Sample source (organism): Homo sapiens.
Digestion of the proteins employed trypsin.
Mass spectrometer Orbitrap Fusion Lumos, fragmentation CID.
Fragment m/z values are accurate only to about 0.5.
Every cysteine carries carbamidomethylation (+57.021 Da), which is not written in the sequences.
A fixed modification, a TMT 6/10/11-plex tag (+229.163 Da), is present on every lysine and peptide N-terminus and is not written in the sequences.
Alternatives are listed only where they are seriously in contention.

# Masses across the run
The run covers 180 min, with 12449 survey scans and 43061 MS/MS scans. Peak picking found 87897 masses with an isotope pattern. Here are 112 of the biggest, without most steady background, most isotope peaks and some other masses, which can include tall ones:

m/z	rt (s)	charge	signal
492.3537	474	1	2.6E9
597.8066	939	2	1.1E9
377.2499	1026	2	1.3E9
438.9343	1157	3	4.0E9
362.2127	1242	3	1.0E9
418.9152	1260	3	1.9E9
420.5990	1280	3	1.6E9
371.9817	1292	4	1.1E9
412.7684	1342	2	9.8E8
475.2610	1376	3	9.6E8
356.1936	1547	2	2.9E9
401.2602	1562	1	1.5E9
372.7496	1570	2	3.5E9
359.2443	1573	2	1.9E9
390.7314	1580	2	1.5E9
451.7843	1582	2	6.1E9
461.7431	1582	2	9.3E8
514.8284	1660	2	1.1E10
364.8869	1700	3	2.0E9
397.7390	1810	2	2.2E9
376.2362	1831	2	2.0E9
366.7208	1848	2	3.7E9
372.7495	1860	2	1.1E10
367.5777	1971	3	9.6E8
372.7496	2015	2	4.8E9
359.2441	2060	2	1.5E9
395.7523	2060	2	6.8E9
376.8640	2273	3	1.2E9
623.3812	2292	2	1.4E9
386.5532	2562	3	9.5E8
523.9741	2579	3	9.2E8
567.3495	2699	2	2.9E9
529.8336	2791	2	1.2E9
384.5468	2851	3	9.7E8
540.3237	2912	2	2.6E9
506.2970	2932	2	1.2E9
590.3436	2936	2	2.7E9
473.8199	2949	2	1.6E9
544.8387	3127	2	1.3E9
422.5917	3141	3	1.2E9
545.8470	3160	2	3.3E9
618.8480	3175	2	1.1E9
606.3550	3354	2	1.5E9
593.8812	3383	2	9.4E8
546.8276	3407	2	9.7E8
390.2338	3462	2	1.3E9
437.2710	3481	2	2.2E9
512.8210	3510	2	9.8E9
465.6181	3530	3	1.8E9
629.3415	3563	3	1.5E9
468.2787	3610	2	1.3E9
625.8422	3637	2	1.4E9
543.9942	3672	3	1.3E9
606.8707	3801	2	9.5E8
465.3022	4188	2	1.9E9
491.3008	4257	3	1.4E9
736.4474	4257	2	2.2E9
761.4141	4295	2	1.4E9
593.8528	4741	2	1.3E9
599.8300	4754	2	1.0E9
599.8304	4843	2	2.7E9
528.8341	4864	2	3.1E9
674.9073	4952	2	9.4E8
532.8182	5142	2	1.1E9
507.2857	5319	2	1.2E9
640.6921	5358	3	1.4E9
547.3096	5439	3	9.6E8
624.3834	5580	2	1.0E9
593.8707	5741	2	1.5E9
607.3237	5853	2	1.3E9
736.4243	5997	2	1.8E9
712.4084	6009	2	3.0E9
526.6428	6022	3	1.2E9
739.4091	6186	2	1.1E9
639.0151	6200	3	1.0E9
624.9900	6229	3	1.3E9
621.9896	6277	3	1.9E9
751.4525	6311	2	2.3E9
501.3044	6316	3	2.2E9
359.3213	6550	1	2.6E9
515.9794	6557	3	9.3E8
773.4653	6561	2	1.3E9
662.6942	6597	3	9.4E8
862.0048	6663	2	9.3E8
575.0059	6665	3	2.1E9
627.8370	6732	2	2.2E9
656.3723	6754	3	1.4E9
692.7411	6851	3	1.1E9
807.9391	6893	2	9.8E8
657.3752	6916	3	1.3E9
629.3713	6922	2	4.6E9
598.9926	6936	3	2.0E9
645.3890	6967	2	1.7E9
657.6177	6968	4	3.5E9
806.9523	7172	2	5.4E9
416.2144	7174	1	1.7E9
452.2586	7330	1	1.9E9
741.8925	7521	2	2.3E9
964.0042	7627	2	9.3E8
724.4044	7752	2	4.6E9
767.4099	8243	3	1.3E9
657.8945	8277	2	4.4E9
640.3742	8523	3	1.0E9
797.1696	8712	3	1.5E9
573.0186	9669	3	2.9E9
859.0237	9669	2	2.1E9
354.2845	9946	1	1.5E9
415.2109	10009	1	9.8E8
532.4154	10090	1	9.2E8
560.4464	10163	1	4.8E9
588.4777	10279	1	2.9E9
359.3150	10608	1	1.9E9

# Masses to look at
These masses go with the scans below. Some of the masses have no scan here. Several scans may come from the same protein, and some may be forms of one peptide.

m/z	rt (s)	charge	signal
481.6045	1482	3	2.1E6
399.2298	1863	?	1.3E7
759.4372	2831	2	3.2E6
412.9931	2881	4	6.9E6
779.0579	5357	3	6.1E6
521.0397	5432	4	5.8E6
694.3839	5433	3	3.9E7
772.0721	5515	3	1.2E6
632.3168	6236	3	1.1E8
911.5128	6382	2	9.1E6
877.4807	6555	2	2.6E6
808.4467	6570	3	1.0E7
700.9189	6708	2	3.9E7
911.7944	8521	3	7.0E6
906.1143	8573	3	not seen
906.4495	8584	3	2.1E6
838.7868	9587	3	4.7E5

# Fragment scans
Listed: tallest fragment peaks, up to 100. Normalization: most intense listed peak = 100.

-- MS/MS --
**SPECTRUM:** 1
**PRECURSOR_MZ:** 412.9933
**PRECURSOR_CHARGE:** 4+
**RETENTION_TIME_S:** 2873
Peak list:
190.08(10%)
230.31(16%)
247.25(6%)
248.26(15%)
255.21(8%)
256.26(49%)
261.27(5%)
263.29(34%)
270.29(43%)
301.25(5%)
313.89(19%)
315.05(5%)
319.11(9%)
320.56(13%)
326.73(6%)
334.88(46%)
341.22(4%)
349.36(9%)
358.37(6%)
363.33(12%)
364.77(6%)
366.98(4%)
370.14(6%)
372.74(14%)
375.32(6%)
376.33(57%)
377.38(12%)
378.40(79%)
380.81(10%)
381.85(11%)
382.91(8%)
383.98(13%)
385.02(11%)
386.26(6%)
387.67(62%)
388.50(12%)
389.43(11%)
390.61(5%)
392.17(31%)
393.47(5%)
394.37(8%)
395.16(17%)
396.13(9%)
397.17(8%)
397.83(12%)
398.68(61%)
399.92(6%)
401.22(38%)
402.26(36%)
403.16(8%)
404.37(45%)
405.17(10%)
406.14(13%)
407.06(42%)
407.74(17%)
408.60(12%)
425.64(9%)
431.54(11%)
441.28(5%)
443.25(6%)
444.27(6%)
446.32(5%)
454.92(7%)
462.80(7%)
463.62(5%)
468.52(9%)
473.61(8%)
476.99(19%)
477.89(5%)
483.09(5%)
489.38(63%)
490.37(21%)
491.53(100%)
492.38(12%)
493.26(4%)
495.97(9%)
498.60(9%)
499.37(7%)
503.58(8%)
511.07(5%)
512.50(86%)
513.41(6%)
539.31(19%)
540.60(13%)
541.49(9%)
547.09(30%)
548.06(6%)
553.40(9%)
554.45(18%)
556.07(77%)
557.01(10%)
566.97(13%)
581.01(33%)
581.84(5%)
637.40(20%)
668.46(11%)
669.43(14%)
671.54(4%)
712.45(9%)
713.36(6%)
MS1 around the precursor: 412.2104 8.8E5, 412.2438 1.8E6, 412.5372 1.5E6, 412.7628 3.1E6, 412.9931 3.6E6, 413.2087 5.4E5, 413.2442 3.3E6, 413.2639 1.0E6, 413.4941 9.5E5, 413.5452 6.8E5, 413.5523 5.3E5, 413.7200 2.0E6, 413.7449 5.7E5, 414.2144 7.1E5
Peptide: ATHEGLNAHLK
Estimated confidence: 0.99
Fragment assignments:
  270.29 b3 2+
  301.25 b1
  334.88 b4 2+
  363.33 b5 2+
  376.33 y1
  377.38 y1 iso1
  387.67 b9 3+
  476.99 b7 2+
  489.38 y2
  490.37 y2 iso1
  491.53 y7 2+
  512.50 b8 2+
  539.31 b3
  556.07 y8 2+
  581.01 b9 2+
  637.40 b10 2+
  668.46 b4

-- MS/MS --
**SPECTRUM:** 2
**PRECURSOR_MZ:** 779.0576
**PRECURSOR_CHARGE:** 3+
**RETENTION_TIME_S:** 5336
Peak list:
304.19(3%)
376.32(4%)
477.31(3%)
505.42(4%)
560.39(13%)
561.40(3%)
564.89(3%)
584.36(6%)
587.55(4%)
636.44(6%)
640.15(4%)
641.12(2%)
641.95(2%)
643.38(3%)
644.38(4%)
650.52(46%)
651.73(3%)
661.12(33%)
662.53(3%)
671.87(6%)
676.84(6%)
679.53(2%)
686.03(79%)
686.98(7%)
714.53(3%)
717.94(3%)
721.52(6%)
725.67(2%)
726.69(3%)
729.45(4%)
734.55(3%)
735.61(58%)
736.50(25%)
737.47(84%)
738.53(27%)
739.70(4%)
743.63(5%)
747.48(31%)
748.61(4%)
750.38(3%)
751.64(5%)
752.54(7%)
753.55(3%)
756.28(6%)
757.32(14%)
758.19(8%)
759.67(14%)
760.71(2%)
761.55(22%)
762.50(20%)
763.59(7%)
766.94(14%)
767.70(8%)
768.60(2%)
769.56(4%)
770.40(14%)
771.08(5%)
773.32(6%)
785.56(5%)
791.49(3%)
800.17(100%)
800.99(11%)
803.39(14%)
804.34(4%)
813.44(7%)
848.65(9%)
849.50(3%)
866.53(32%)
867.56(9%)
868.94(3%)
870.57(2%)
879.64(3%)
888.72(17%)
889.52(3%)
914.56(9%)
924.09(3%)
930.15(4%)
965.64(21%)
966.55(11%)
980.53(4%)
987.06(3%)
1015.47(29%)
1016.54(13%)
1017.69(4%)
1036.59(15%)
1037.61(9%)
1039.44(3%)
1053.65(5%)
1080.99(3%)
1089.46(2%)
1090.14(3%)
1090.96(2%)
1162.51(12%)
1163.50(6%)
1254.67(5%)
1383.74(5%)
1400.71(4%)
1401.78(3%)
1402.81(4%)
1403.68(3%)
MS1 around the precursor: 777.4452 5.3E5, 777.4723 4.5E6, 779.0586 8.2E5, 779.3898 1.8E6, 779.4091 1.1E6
Peptide: SQN[+0.9840]GGEPDFHAVEPYTK
Estimated confidence: 0.95
Fragment assignments:
  376.32 y1
  477.31 y2
  560.39 b3
  561.40 b3 iso1
  650.52 b10 2+
  661.12 y9 2+
  686.03 b11 2+
  735.61 b12 2+
  737.47 y4
  738.53 y4 iso1
  766.94 y11 2+
  800.17 b13 2+
  803.39 b6
  804.34 b6 iso1
  848.65 b14 2+
  866.53 y5
  867.56 y5 iso1
  888.72 y14 2+
  965.64 y6
  966.55 y6 iso1
  980.53 b16 2+
  1015.47 b8
  1016.54 b8 iso1
  1036.59 y7
  1037.61 y7 iso1
  1162.51 b9
  1163.50 b9 iso1

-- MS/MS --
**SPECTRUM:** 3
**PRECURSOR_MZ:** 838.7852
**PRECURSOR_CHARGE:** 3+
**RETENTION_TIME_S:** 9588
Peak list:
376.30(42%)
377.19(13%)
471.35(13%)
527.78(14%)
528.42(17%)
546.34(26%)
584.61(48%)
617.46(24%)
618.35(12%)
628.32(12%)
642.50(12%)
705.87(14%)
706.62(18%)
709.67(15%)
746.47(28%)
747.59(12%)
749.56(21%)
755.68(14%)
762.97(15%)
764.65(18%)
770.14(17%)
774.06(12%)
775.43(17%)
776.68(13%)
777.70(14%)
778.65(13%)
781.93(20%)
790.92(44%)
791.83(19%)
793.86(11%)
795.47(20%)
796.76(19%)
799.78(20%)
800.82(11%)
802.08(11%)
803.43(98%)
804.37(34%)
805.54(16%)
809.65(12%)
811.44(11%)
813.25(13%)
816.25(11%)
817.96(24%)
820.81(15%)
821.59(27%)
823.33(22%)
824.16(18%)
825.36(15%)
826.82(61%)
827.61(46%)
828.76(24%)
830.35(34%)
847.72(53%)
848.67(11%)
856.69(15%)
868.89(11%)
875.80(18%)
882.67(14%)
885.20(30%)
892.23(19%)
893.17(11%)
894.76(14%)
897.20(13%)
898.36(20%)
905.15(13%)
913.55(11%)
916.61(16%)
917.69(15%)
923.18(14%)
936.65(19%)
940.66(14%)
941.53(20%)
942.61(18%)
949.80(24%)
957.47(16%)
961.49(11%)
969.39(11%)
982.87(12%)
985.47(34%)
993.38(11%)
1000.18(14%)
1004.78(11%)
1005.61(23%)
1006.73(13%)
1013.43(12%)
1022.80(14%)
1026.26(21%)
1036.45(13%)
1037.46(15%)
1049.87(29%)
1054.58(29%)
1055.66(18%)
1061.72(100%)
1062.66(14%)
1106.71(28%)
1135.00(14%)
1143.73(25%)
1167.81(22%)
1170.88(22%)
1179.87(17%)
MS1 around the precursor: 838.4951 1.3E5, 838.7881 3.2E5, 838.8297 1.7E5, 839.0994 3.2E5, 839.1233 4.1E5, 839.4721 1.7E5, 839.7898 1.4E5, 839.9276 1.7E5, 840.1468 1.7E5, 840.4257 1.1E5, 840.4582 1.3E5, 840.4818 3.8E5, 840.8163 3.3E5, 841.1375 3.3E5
Peptide: AVEILADIIQN[+0.9840]STLGEAEIER
Estimated confidence: 0.75
Alternatives: AVEILADIIQ[+0.9840]NSTLGEAEIER 0.25
Fragment assignments, assuming the first:
  546.34 y4
  584.61 b9 2+
  617.46 y5
  618.35 y5 iso1
  642.50 b4
  746.47 y6
  747.59 y6 iso1
  749.56 b12 2+
  803.43 y7
  804.37 y7 iso1
  847.72 b14-H2O 2+
  856.69 b14 2+
  885.20 b15 2+
  916.61 y8
  941.53 b7
  949.80 b16 2+
  985.47 b17 2+
  1167.81 b9
  1170.88 b20 2+

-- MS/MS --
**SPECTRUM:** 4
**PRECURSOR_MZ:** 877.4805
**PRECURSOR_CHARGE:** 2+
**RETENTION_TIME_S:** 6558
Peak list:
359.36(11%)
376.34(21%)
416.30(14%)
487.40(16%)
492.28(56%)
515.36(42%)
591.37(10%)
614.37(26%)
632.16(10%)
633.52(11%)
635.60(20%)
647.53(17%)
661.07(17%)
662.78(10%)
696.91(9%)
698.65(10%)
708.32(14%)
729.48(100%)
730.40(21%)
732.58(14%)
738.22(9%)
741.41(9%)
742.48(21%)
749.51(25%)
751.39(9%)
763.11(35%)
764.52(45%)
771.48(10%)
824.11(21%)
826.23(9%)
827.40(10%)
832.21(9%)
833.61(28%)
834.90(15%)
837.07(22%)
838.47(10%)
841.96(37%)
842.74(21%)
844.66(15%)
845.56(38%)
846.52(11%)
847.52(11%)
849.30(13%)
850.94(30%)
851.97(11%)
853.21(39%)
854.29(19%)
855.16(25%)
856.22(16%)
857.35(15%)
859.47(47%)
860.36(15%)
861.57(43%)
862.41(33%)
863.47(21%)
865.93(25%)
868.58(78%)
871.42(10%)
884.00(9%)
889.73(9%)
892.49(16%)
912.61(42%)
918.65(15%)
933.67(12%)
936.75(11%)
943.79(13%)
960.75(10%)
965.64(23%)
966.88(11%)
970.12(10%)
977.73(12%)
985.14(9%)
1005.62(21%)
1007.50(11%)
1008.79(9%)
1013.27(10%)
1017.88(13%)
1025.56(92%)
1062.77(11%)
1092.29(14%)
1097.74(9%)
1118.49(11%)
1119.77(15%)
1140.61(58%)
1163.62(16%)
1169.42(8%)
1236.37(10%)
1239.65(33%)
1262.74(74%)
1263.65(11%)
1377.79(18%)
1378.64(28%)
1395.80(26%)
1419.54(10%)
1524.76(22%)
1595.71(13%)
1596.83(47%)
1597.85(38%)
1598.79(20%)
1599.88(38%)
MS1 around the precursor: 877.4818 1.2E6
Peptide: EGVVDIYNCVK
Estimated confidence: 0.99
Fragment assignments:
  359.36 b1 or y1-NH3
  376.34 y1
  416.30 b2
  487.40 a3
  515.36 b3
  614.37 b4
  698.65 y10 2+
  729.48 b5
  730.40 b5 iso1
  749.51 y4
  868.58 parent-H2O 2+
  912.61 y5
  1005.62 b7
  1025.56 y6
  1140.61 y7
  1239.65 y8
  1377.79 y10-H2O
  1378.64 b10
  1395.80 y10

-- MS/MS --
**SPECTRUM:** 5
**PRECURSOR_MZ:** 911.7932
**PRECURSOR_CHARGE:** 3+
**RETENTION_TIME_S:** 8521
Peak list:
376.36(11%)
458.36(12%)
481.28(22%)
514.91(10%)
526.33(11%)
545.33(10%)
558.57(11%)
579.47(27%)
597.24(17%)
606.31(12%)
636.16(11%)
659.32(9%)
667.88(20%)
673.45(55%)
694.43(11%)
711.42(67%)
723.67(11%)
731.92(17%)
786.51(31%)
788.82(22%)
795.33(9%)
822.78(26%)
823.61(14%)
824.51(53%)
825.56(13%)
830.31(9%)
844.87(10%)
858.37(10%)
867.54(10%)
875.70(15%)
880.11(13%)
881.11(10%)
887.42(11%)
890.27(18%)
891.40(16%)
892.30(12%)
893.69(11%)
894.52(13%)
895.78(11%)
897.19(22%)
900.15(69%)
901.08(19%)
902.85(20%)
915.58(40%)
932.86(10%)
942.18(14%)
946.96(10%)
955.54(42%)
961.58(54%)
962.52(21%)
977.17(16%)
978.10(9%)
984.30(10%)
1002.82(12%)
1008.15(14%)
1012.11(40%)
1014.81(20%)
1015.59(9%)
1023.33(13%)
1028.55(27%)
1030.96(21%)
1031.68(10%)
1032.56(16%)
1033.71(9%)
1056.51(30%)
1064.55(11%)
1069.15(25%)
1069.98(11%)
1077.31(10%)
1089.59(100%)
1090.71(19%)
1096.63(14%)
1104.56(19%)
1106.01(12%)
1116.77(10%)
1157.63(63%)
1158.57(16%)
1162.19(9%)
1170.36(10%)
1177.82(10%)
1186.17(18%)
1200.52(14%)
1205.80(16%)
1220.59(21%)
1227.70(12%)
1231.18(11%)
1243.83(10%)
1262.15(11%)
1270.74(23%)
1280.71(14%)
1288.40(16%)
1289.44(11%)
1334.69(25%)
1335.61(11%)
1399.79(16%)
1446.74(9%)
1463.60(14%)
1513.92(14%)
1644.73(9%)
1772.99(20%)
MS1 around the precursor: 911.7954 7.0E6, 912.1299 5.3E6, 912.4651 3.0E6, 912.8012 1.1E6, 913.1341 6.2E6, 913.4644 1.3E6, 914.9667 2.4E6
Peptide: SQLDLELEIENMGAHLNAYTSR
Estimated confidence: 0.99
Fragment assignments:
  481.28 y8 2+
  526.33 y4
  545.33 y10 2+
  597.24 y5
  667.88 y12 2+
  673.45 b4
  711.42 y6
  786.51 b5
  824.51 y7
  825.56 y7 iso1
  915.58 b6
  955.54 b15 2+
  961.58 y8
  962.52 y8 iso1
  1012.11 b16 2+
  1028.55 b7
  1032.56 y9
  1033.71 y9 iso1
  1069.15 b17 2+
  1089.59 y10
  1090.71 y10 iso1
  1104.56 b18 2+
  1157.63 b8
  1158.57 b8 iso1
  1186.17 b19 2+
  1220.59 y11
  1227.70 b20-H2O 2+
  1270.74 b9
  1334.69 y12
  1335.61 y12 iso1
  1399.79 b10
  1446.74 y13-NH3
  1513.92 b11
  1772.99 b14

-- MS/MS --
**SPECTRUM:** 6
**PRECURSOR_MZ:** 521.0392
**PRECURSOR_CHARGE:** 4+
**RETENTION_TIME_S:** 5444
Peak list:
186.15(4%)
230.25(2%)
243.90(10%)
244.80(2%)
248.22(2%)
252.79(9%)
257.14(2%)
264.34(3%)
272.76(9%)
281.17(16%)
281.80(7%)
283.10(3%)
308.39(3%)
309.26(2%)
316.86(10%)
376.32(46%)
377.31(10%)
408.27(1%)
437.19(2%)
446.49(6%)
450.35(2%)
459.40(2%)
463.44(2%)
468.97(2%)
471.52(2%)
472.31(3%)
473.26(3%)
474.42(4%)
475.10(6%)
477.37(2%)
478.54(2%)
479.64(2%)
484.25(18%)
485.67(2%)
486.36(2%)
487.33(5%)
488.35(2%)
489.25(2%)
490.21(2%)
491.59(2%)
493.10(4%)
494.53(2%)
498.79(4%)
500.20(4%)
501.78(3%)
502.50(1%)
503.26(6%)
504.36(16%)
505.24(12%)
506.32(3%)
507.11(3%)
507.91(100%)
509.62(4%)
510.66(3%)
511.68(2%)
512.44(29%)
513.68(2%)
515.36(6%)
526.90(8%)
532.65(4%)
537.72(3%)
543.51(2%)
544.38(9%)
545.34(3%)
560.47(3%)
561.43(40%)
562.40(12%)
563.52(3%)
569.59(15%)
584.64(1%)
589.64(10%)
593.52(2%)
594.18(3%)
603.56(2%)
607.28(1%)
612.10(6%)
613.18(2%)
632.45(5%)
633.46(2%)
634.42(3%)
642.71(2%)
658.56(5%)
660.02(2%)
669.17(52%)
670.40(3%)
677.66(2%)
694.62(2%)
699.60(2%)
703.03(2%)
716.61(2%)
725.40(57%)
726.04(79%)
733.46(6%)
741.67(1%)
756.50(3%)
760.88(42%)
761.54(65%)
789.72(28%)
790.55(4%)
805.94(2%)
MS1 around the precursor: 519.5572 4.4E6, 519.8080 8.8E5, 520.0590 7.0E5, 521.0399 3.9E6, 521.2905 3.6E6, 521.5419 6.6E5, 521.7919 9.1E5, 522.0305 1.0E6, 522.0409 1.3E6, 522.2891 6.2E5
Peptide: EQLQDLHDQIAGQK
Estimated confidence: 0.99
Fragment assignments:
  252.79 y2 2+
  281.17 y3 2+
  316.86 y4 2+
  376.32 y1
  377.31 y1 iso1
  504.36 y2
  544.38 y3-NH3
  545.34 y3-NH3 iso1
  561.43 y3
  562.40 y3 iso1
  632.45 y4
  633.46 y4 iso1
  669.17 b9 2+
  725.40 b10 2+
  760.88 b11 2+
  789.72 b12 2+

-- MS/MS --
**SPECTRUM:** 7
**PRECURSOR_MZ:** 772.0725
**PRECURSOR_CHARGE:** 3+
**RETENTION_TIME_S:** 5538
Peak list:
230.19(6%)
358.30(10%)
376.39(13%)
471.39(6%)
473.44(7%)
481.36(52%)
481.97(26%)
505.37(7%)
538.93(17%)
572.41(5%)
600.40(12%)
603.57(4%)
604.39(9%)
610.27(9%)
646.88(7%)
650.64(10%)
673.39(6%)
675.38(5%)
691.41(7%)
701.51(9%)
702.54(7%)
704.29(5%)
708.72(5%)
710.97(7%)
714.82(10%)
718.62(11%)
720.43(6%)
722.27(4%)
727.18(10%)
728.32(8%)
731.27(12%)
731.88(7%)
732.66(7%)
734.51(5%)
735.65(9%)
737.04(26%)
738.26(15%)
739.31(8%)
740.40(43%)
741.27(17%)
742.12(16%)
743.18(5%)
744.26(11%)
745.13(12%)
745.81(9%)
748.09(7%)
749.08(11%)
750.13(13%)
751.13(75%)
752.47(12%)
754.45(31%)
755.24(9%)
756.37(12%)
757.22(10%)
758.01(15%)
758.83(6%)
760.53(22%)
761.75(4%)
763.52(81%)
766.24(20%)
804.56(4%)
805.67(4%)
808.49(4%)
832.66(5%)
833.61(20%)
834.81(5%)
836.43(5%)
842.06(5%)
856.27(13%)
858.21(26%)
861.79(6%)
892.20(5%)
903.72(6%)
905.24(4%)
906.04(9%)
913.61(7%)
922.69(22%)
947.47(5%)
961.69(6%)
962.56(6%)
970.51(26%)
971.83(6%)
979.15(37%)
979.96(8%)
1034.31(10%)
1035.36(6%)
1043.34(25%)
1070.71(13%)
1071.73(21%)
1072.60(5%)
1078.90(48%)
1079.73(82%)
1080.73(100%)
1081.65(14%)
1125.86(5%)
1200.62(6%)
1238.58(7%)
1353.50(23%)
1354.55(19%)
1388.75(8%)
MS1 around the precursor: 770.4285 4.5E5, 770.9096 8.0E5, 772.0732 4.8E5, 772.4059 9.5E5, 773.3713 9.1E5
Peptide: QIEMMCSEDKVEK
Estimated confidence: 0.99
Fragment assignments:
  358.30 b1 or y1-H2O
  376.39 y1
  471.39 b2
  481.36 y4 2+
  505.37 y2
  538.93 y5 2+
  600.40 b3
  603.57 y6 2+
  604.39 y3
  646.88 y7 2+
  727.18 y8 2+
  731.27 b4
  766.24 parent-H2O 3+
  856.27 b10 2+
  858.21 y10 2+
  922.69 y11 2+
  961.69 y4
  979.15 y12 2+
  1238.58 b8
  1353.50 b9
  1354.55 b9 iso1

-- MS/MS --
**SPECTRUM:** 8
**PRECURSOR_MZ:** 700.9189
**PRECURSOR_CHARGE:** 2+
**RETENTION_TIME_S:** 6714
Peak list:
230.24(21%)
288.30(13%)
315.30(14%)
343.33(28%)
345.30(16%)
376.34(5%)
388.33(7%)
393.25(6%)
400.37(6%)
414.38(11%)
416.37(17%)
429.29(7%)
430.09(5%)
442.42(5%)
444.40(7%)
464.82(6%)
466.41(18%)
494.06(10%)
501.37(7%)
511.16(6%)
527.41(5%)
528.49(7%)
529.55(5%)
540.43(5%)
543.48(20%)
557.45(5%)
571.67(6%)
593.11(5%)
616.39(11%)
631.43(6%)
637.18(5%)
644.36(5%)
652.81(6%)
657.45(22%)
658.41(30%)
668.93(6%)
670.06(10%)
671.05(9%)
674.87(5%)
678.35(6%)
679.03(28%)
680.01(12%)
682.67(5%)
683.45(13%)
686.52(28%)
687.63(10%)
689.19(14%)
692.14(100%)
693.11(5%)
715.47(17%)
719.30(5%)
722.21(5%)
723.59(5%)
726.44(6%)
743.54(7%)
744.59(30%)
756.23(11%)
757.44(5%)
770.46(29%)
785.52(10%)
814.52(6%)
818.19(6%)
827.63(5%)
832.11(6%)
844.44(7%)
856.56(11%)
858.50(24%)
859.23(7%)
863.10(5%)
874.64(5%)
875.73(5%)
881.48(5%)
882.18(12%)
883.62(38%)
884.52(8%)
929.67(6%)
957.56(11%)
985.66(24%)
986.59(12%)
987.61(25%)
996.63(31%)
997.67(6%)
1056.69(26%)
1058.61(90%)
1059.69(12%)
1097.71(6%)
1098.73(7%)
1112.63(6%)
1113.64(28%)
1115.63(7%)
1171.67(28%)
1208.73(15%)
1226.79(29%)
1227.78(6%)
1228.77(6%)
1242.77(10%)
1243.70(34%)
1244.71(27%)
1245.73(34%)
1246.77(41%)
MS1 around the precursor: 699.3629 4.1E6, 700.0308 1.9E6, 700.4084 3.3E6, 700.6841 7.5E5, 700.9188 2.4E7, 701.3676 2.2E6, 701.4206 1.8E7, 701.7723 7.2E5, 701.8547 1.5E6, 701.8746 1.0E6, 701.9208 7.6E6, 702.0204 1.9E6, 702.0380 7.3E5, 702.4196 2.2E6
Peptide: LTIEVAELQR
Estimated confidence: 0.99
Fragment assignments:
  315.30 a1
  343.33 b1
  416.37 y3 or a2
  444.40 b2
  527.41 y4-H2O
  557.45 b3
  616.39 y5
  658.41 a4
  686.52 b4
  687.63 b4 iso1
  692.14 parent-H2O 2+
  715.47 y6
  785.52 b5
  844.44 y7
  856.56 b6
  957.56 y8
  985.66 b7
  986.59 b7 iso1
  1058.61 y9
  1059.69 y9 iso1
  1098.73 b8
  1208.73 b9-H2O
  1226.79 b9
  1227.78 b9 iso1

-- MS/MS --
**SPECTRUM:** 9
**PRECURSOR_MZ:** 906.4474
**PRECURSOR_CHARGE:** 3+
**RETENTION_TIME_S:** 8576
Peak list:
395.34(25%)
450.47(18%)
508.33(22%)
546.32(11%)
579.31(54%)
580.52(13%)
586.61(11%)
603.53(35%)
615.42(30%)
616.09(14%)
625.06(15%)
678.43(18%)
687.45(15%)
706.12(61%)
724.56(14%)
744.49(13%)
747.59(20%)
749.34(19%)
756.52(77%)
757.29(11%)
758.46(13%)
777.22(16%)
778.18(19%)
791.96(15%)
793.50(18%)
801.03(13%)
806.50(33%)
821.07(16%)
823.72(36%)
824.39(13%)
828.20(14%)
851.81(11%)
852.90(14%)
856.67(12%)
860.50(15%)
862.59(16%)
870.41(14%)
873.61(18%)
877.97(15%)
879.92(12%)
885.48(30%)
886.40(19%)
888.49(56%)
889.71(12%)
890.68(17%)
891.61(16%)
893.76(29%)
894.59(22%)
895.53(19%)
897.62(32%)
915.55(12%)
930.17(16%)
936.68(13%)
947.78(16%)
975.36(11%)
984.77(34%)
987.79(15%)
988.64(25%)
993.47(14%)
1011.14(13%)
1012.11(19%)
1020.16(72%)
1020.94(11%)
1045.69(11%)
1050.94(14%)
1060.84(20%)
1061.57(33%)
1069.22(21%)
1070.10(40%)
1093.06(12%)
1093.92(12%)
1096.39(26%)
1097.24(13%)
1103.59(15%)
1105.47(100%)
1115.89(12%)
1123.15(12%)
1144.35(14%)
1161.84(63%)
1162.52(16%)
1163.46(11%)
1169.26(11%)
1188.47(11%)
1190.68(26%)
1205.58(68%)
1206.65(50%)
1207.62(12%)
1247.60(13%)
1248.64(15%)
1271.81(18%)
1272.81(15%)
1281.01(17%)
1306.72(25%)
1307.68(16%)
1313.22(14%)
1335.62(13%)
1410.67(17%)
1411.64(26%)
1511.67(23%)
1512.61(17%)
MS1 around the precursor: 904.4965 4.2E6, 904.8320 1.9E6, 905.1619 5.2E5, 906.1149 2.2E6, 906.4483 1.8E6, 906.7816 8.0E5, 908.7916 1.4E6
Peptide: GADLTTEADSGYTPMDLAVALGYR at M+1
Estimated confidence: 0.99
Fragment assignments:
  395.34 y3
  508.33 y4
  579.31 y5
  603.53 y11 2+
  678.43 y6
  687.45 b5
  706.12 b12 2+
  749.34 y7
  756.52 b13 2+
  862.59 y8
  870.41 b15 2+
  984.77 b17 2+
  988.64 b8
  1020.16 b18 2+
  1103.59 b9
  1105.47 b20 2+
  1161.84 b21 2+
  1190.68 b10
  1205.58 y11
  1206.65 y11 iso1
  1247.60 b11
  1271.81 b23 2+
  1306.72 y12
  1307.68 y12 iso1
  1410.67 b12
  1511.67 b13
  1512.61 b13 iso1

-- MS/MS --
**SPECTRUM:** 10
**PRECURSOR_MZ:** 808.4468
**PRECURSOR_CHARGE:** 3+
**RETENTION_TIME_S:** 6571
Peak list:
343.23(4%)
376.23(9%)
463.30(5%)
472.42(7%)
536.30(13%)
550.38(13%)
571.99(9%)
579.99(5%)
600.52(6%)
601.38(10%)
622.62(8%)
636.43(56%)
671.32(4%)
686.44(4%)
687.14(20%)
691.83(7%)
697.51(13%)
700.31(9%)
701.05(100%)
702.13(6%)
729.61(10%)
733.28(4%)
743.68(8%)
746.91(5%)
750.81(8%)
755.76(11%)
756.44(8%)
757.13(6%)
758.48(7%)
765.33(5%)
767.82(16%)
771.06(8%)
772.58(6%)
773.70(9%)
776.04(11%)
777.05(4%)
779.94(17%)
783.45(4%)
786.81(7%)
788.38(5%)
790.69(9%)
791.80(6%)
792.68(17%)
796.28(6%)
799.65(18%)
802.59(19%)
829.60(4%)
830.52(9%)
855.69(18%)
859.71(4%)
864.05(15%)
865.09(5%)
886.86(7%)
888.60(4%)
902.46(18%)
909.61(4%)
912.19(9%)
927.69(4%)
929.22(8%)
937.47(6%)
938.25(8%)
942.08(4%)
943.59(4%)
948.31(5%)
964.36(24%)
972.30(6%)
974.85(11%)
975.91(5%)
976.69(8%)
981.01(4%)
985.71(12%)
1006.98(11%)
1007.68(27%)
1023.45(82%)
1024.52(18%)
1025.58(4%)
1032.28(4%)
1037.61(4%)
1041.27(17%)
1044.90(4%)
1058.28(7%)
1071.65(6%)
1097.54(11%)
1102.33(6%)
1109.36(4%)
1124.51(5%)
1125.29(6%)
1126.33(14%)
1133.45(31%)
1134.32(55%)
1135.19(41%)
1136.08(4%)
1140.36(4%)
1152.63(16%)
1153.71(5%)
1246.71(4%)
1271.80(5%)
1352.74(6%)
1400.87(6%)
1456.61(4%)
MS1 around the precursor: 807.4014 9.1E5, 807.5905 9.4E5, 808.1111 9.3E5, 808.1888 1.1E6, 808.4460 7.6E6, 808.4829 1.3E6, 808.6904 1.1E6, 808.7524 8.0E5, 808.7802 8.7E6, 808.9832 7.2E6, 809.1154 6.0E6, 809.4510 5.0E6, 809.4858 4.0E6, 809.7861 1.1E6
Peptide: LEELKAEEPDNFSSK
Estimated confidence: 0.99
Fragment assignments:
  343.23 b1
  376.23 y1
  463.30 y2
  472.42 b2
  536.30 b5 2+
  550.38 y3
  571.99 b6 2+
  601.38 b3
  636.43 b7 2+
  697.51 y4
  701.05 b8 2+
  802.59 parent-H2O 3+
  864.05 b11 2+
  912.19 y12 2+
  976.69 y13 2+
  981.01 b13 2+
  1023.45 y7
  1041.27 y14 2+
  1071.65 b5
  1152.63 y8
  1153.71 y8 iso1
  1271.80 b7
  1352.74 y10
  1400.87 b8

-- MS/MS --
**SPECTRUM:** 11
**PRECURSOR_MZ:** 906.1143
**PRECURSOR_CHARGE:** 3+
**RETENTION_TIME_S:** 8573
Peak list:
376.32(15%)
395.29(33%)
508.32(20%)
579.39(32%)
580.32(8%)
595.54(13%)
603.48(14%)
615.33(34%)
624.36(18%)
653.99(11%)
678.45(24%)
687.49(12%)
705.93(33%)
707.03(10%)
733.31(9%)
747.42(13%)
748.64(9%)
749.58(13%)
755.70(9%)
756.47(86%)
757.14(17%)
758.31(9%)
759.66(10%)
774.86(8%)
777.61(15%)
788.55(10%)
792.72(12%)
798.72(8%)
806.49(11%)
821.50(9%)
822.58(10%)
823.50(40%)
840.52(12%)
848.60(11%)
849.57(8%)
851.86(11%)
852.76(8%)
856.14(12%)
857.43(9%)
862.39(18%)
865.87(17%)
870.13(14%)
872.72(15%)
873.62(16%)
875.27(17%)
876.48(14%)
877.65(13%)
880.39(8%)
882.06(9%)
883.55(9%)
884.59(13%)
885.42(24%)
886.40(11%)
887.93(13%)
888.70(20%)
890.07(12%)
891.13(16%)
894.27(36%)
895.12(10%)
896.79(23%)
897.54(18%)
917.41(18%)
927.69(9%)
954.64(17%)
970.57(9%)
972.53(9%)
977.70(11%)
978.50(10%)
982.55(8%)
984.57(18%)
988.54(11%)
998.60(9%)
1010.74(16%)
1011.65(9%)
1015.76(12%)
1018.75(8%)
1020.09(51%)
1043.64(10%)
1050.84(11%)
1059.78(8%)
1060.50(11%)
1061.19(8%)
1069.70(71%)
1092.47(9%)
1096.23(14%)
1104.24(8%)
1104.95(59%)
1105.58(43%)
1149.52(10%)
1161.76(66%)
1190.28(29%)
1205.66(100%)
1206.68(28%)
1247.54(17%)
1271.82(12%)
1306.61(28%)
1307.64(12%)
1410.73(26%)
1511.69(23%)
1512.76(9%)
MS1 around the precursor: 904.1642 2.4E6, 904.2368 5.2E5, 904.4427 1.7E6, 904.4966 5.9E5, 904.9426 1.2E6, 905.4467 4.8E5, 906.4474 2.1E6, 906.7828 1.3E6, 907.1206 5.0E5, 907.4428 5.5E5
Peptide: GADLTTEADSGYTPMDLAVALGYR
Estimated confidence: 0.99
Fragment assignments:
  395.29 y3
  508.32 y4
  579.39 y5
  580.32 y5 iso1
  603.48 y11 2+
  653.99 y12 2+
  678.45 y6
  687.49 b5
  705.93 b12 2+
  749.58 y7
  756.47 b13 2+
  788.55 b6
  917.41 b7
  970.57 b8-H2O
  977.70 y9
  984.57 b17 2+
  988.54 b8
  1015.76 y19 2+
  1020.09 b18 2+
  1069.70 b19 2+
  1104.95 b20 2+
  1161.76 b21 2+
  1190.28 b22 2+
  1205.66 y11
  1206.68 y11 iso1
  1247.54 b11
  1271.82 b23 2+
  1306.61 y12
  1307.64 y12 iso1
  1410.73 b12
  1511.69 b13
  1512.76 b13 iso1

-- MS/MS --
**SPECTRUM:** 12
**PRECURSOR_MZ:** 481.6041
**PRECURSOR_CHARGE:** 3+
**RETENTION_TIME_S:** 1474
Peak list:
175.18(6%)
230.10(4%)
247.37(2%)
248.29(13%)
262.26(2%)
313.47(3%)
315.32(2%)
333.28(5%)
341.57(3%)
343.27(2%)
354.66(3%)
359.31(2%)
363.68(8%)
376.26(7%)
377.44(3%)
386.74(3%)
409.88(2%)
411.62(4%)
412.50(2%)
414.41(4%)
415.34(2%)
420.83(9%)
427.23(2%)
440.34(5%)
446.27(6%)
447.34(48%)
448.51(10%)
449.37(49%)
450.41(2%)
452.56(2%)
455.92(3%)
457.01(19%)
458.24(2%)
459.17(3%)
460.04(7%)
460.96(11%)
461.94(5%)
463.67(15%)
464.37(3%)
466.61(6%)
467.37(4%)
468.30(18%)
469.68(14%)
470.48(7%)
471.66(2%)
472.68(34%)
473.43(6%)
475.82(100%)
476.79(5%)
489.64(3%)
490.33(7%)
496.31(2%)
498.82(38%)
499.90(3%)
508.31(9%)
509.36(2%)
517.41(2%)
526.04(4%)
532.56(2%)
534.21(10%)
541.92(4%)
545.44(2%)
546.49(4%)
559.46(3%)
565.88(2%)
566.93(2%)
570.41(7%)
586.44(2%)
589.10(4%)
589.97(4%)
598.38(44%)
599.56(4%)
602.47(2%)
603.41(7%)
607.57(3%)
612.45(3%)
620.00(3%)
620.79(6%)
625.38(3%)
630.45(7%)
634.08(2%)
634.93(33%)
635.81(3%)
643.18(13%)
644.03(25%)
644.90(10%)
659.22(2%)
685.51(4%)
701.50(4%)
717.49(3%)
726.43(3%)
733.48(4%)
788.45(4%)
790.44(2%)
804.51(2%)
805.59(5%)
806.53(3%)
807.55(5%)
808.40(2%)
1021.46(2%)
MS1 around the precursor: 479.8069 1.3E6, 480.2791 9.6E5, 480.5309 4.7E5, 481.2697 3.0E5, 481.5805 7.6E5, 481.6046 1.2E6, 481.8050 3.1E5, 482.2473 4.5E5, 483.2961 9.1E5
Peptide: EHETNGVAK
Estimated confidence: 0.99
Fragment assignments:
  376.26 y1
  420.83 b5 2+
  447.34 y2
  448.51 y2 iso1
  449.37 b6 2+
  468.30 a2
  475.82 parent-H2O 3+
  498.82 b7 2+
  546.49 y3
  603.41 y4
  625.38 b3
  717.49 y5
  726.43 b4

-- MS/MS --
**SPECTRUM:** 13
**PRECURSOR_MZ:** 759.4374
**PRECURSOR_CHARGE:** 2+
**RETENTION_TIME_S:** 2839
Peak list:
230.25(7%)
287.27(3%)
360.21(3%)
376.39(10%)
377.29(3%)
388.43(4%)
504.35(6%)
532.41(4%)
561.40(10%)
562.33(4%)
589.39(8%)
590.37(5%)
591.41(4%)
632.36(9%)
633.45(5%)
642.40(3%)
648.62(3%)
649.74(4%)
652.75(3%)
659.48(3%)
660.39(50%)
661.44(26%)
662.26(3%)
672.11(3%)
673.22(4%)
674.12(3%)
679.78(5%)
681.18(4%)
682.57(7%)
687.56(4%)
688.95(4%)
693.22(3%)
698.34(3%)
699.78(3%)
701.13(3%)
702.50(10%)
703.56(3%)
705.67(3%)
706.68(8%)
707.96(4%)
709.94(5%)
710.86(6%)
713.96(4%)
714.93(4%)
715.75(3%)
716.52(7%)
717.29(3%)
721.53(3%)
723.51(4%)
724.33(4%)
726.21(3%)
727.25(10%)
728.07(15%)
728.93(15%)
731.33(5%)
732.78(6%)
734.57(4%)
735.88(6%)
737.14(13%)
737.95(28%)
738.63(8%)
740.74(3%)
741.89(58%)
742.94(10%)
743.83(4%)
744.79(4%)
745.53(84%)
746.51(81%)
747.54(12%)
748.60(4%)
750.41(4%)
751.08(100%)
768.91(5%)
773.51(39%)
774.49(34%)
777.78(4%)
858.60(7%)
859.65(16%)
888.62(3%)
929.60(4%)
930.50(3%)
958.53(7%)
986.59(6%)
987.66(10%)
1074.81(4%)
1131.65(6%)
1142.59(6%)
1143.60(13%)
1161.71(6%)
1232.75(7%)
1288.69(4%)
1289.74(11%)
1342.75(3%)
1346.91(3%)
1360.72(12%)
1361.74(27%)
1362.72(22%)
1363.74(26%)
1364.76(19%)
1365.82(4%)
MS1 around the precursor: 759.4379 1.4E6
Peptide: GTGSGALPSGQK
Estimated confidence: 0.99
Fragment assignments:
  287.27 b1
  360.21 a2
  376.39 y1
  377.29 y1 iso1
  388.43 b2
  532.41 b4
  561.40 y3
  562.33 y3 iso1
  589.39 b5
  642.40 b6-H2O
  660.39 b6
  661.44 b6 iso1
  745.53 y5
  773.51 b7
  858.60 y6
  1142.59 b11

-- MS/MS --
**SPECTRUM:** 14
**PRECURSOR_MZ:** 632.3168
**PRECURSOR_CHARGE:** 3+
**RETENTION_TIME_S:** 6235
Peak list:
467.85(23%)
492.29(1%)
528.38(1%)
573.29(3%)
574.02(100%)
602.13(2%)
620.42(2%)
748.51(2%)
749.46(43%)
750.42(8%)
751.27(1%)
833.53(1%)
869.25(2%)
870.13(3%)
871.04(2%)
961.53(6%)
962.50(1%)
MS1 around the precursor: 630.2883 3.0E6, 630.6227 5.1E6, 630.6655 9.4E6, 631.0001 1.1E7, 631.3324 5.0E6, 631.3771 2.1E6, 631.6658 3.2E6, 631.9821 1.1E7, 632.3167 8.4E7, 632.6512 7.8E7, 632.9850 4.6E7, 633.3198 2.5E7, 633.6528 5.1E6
Peptide: no confident match

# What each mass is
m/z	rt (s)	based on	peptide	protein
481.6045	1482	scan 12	EHETNGVAK	STAT1
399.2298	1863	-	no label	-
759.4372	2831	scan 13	GTGSGALPSGQK	NGRN
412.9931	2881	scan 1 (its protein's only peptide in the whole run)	ATHEGLNAHLK	PLCH1 (rests on one peptide)
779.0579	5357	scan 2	SQN[+0.9840]GGEPDFHAVEPYTK	STAT1
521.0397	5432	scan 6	EQLQDLHDQIAGQK	GOLGA5
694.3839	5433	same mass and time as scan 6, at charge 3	EQLQDLHDQIAGQK	GOLGA5
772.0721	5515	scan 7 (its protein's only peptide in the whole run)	QIEMMCSEDKVEK	KIF18A (rests on one peptide)
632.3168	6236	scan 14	no label	-
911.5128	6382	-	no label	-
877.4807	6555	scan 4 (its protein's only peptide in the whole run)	EGVVDIYNCVK	PTPRK (or a close relative) (rests on one peptide)
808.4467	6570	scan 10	LEELKAEEPDNFSSK	NGRN
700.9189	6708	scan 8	LTIEVAELQR	CGNL1
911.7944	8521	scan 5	SQLDLELEIENMGAHLNAYTSR	PMPCB
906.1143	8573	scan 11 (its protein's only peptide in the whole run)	GADLTTEADSGYTPMDLAVALGYR	RFXANK (rests on one peptide)
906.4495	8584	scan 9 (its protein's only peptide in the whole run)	GADLTTEADSGYTPMDLAVALGYR at M+1	RFXANK (rests on one peptide)
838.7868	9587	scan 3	AVEILADIIQN[+0.9840]STLGEAEIER (site uncertain)	PMPCB

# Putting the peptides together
- Scans 2 and 12: 2 peptides of Signal transducer and activator of transcription 1-alpha/beta (STAT1, P42224). These scans cover residues 181-189 and 620-636 of its 750 residues.
- Scans 3 and 5: 2 peptides of Mitochondrial-processing peptidase subunit beta (PMPCB, O75439). These scans cover residues 115-136 and 153-173 of its 489 residues.
- Scans 10 and 13: 2 peptides of Neugrin (NGRN, Q9NPE2). These scans cover residues 246-272 of its 291 residues.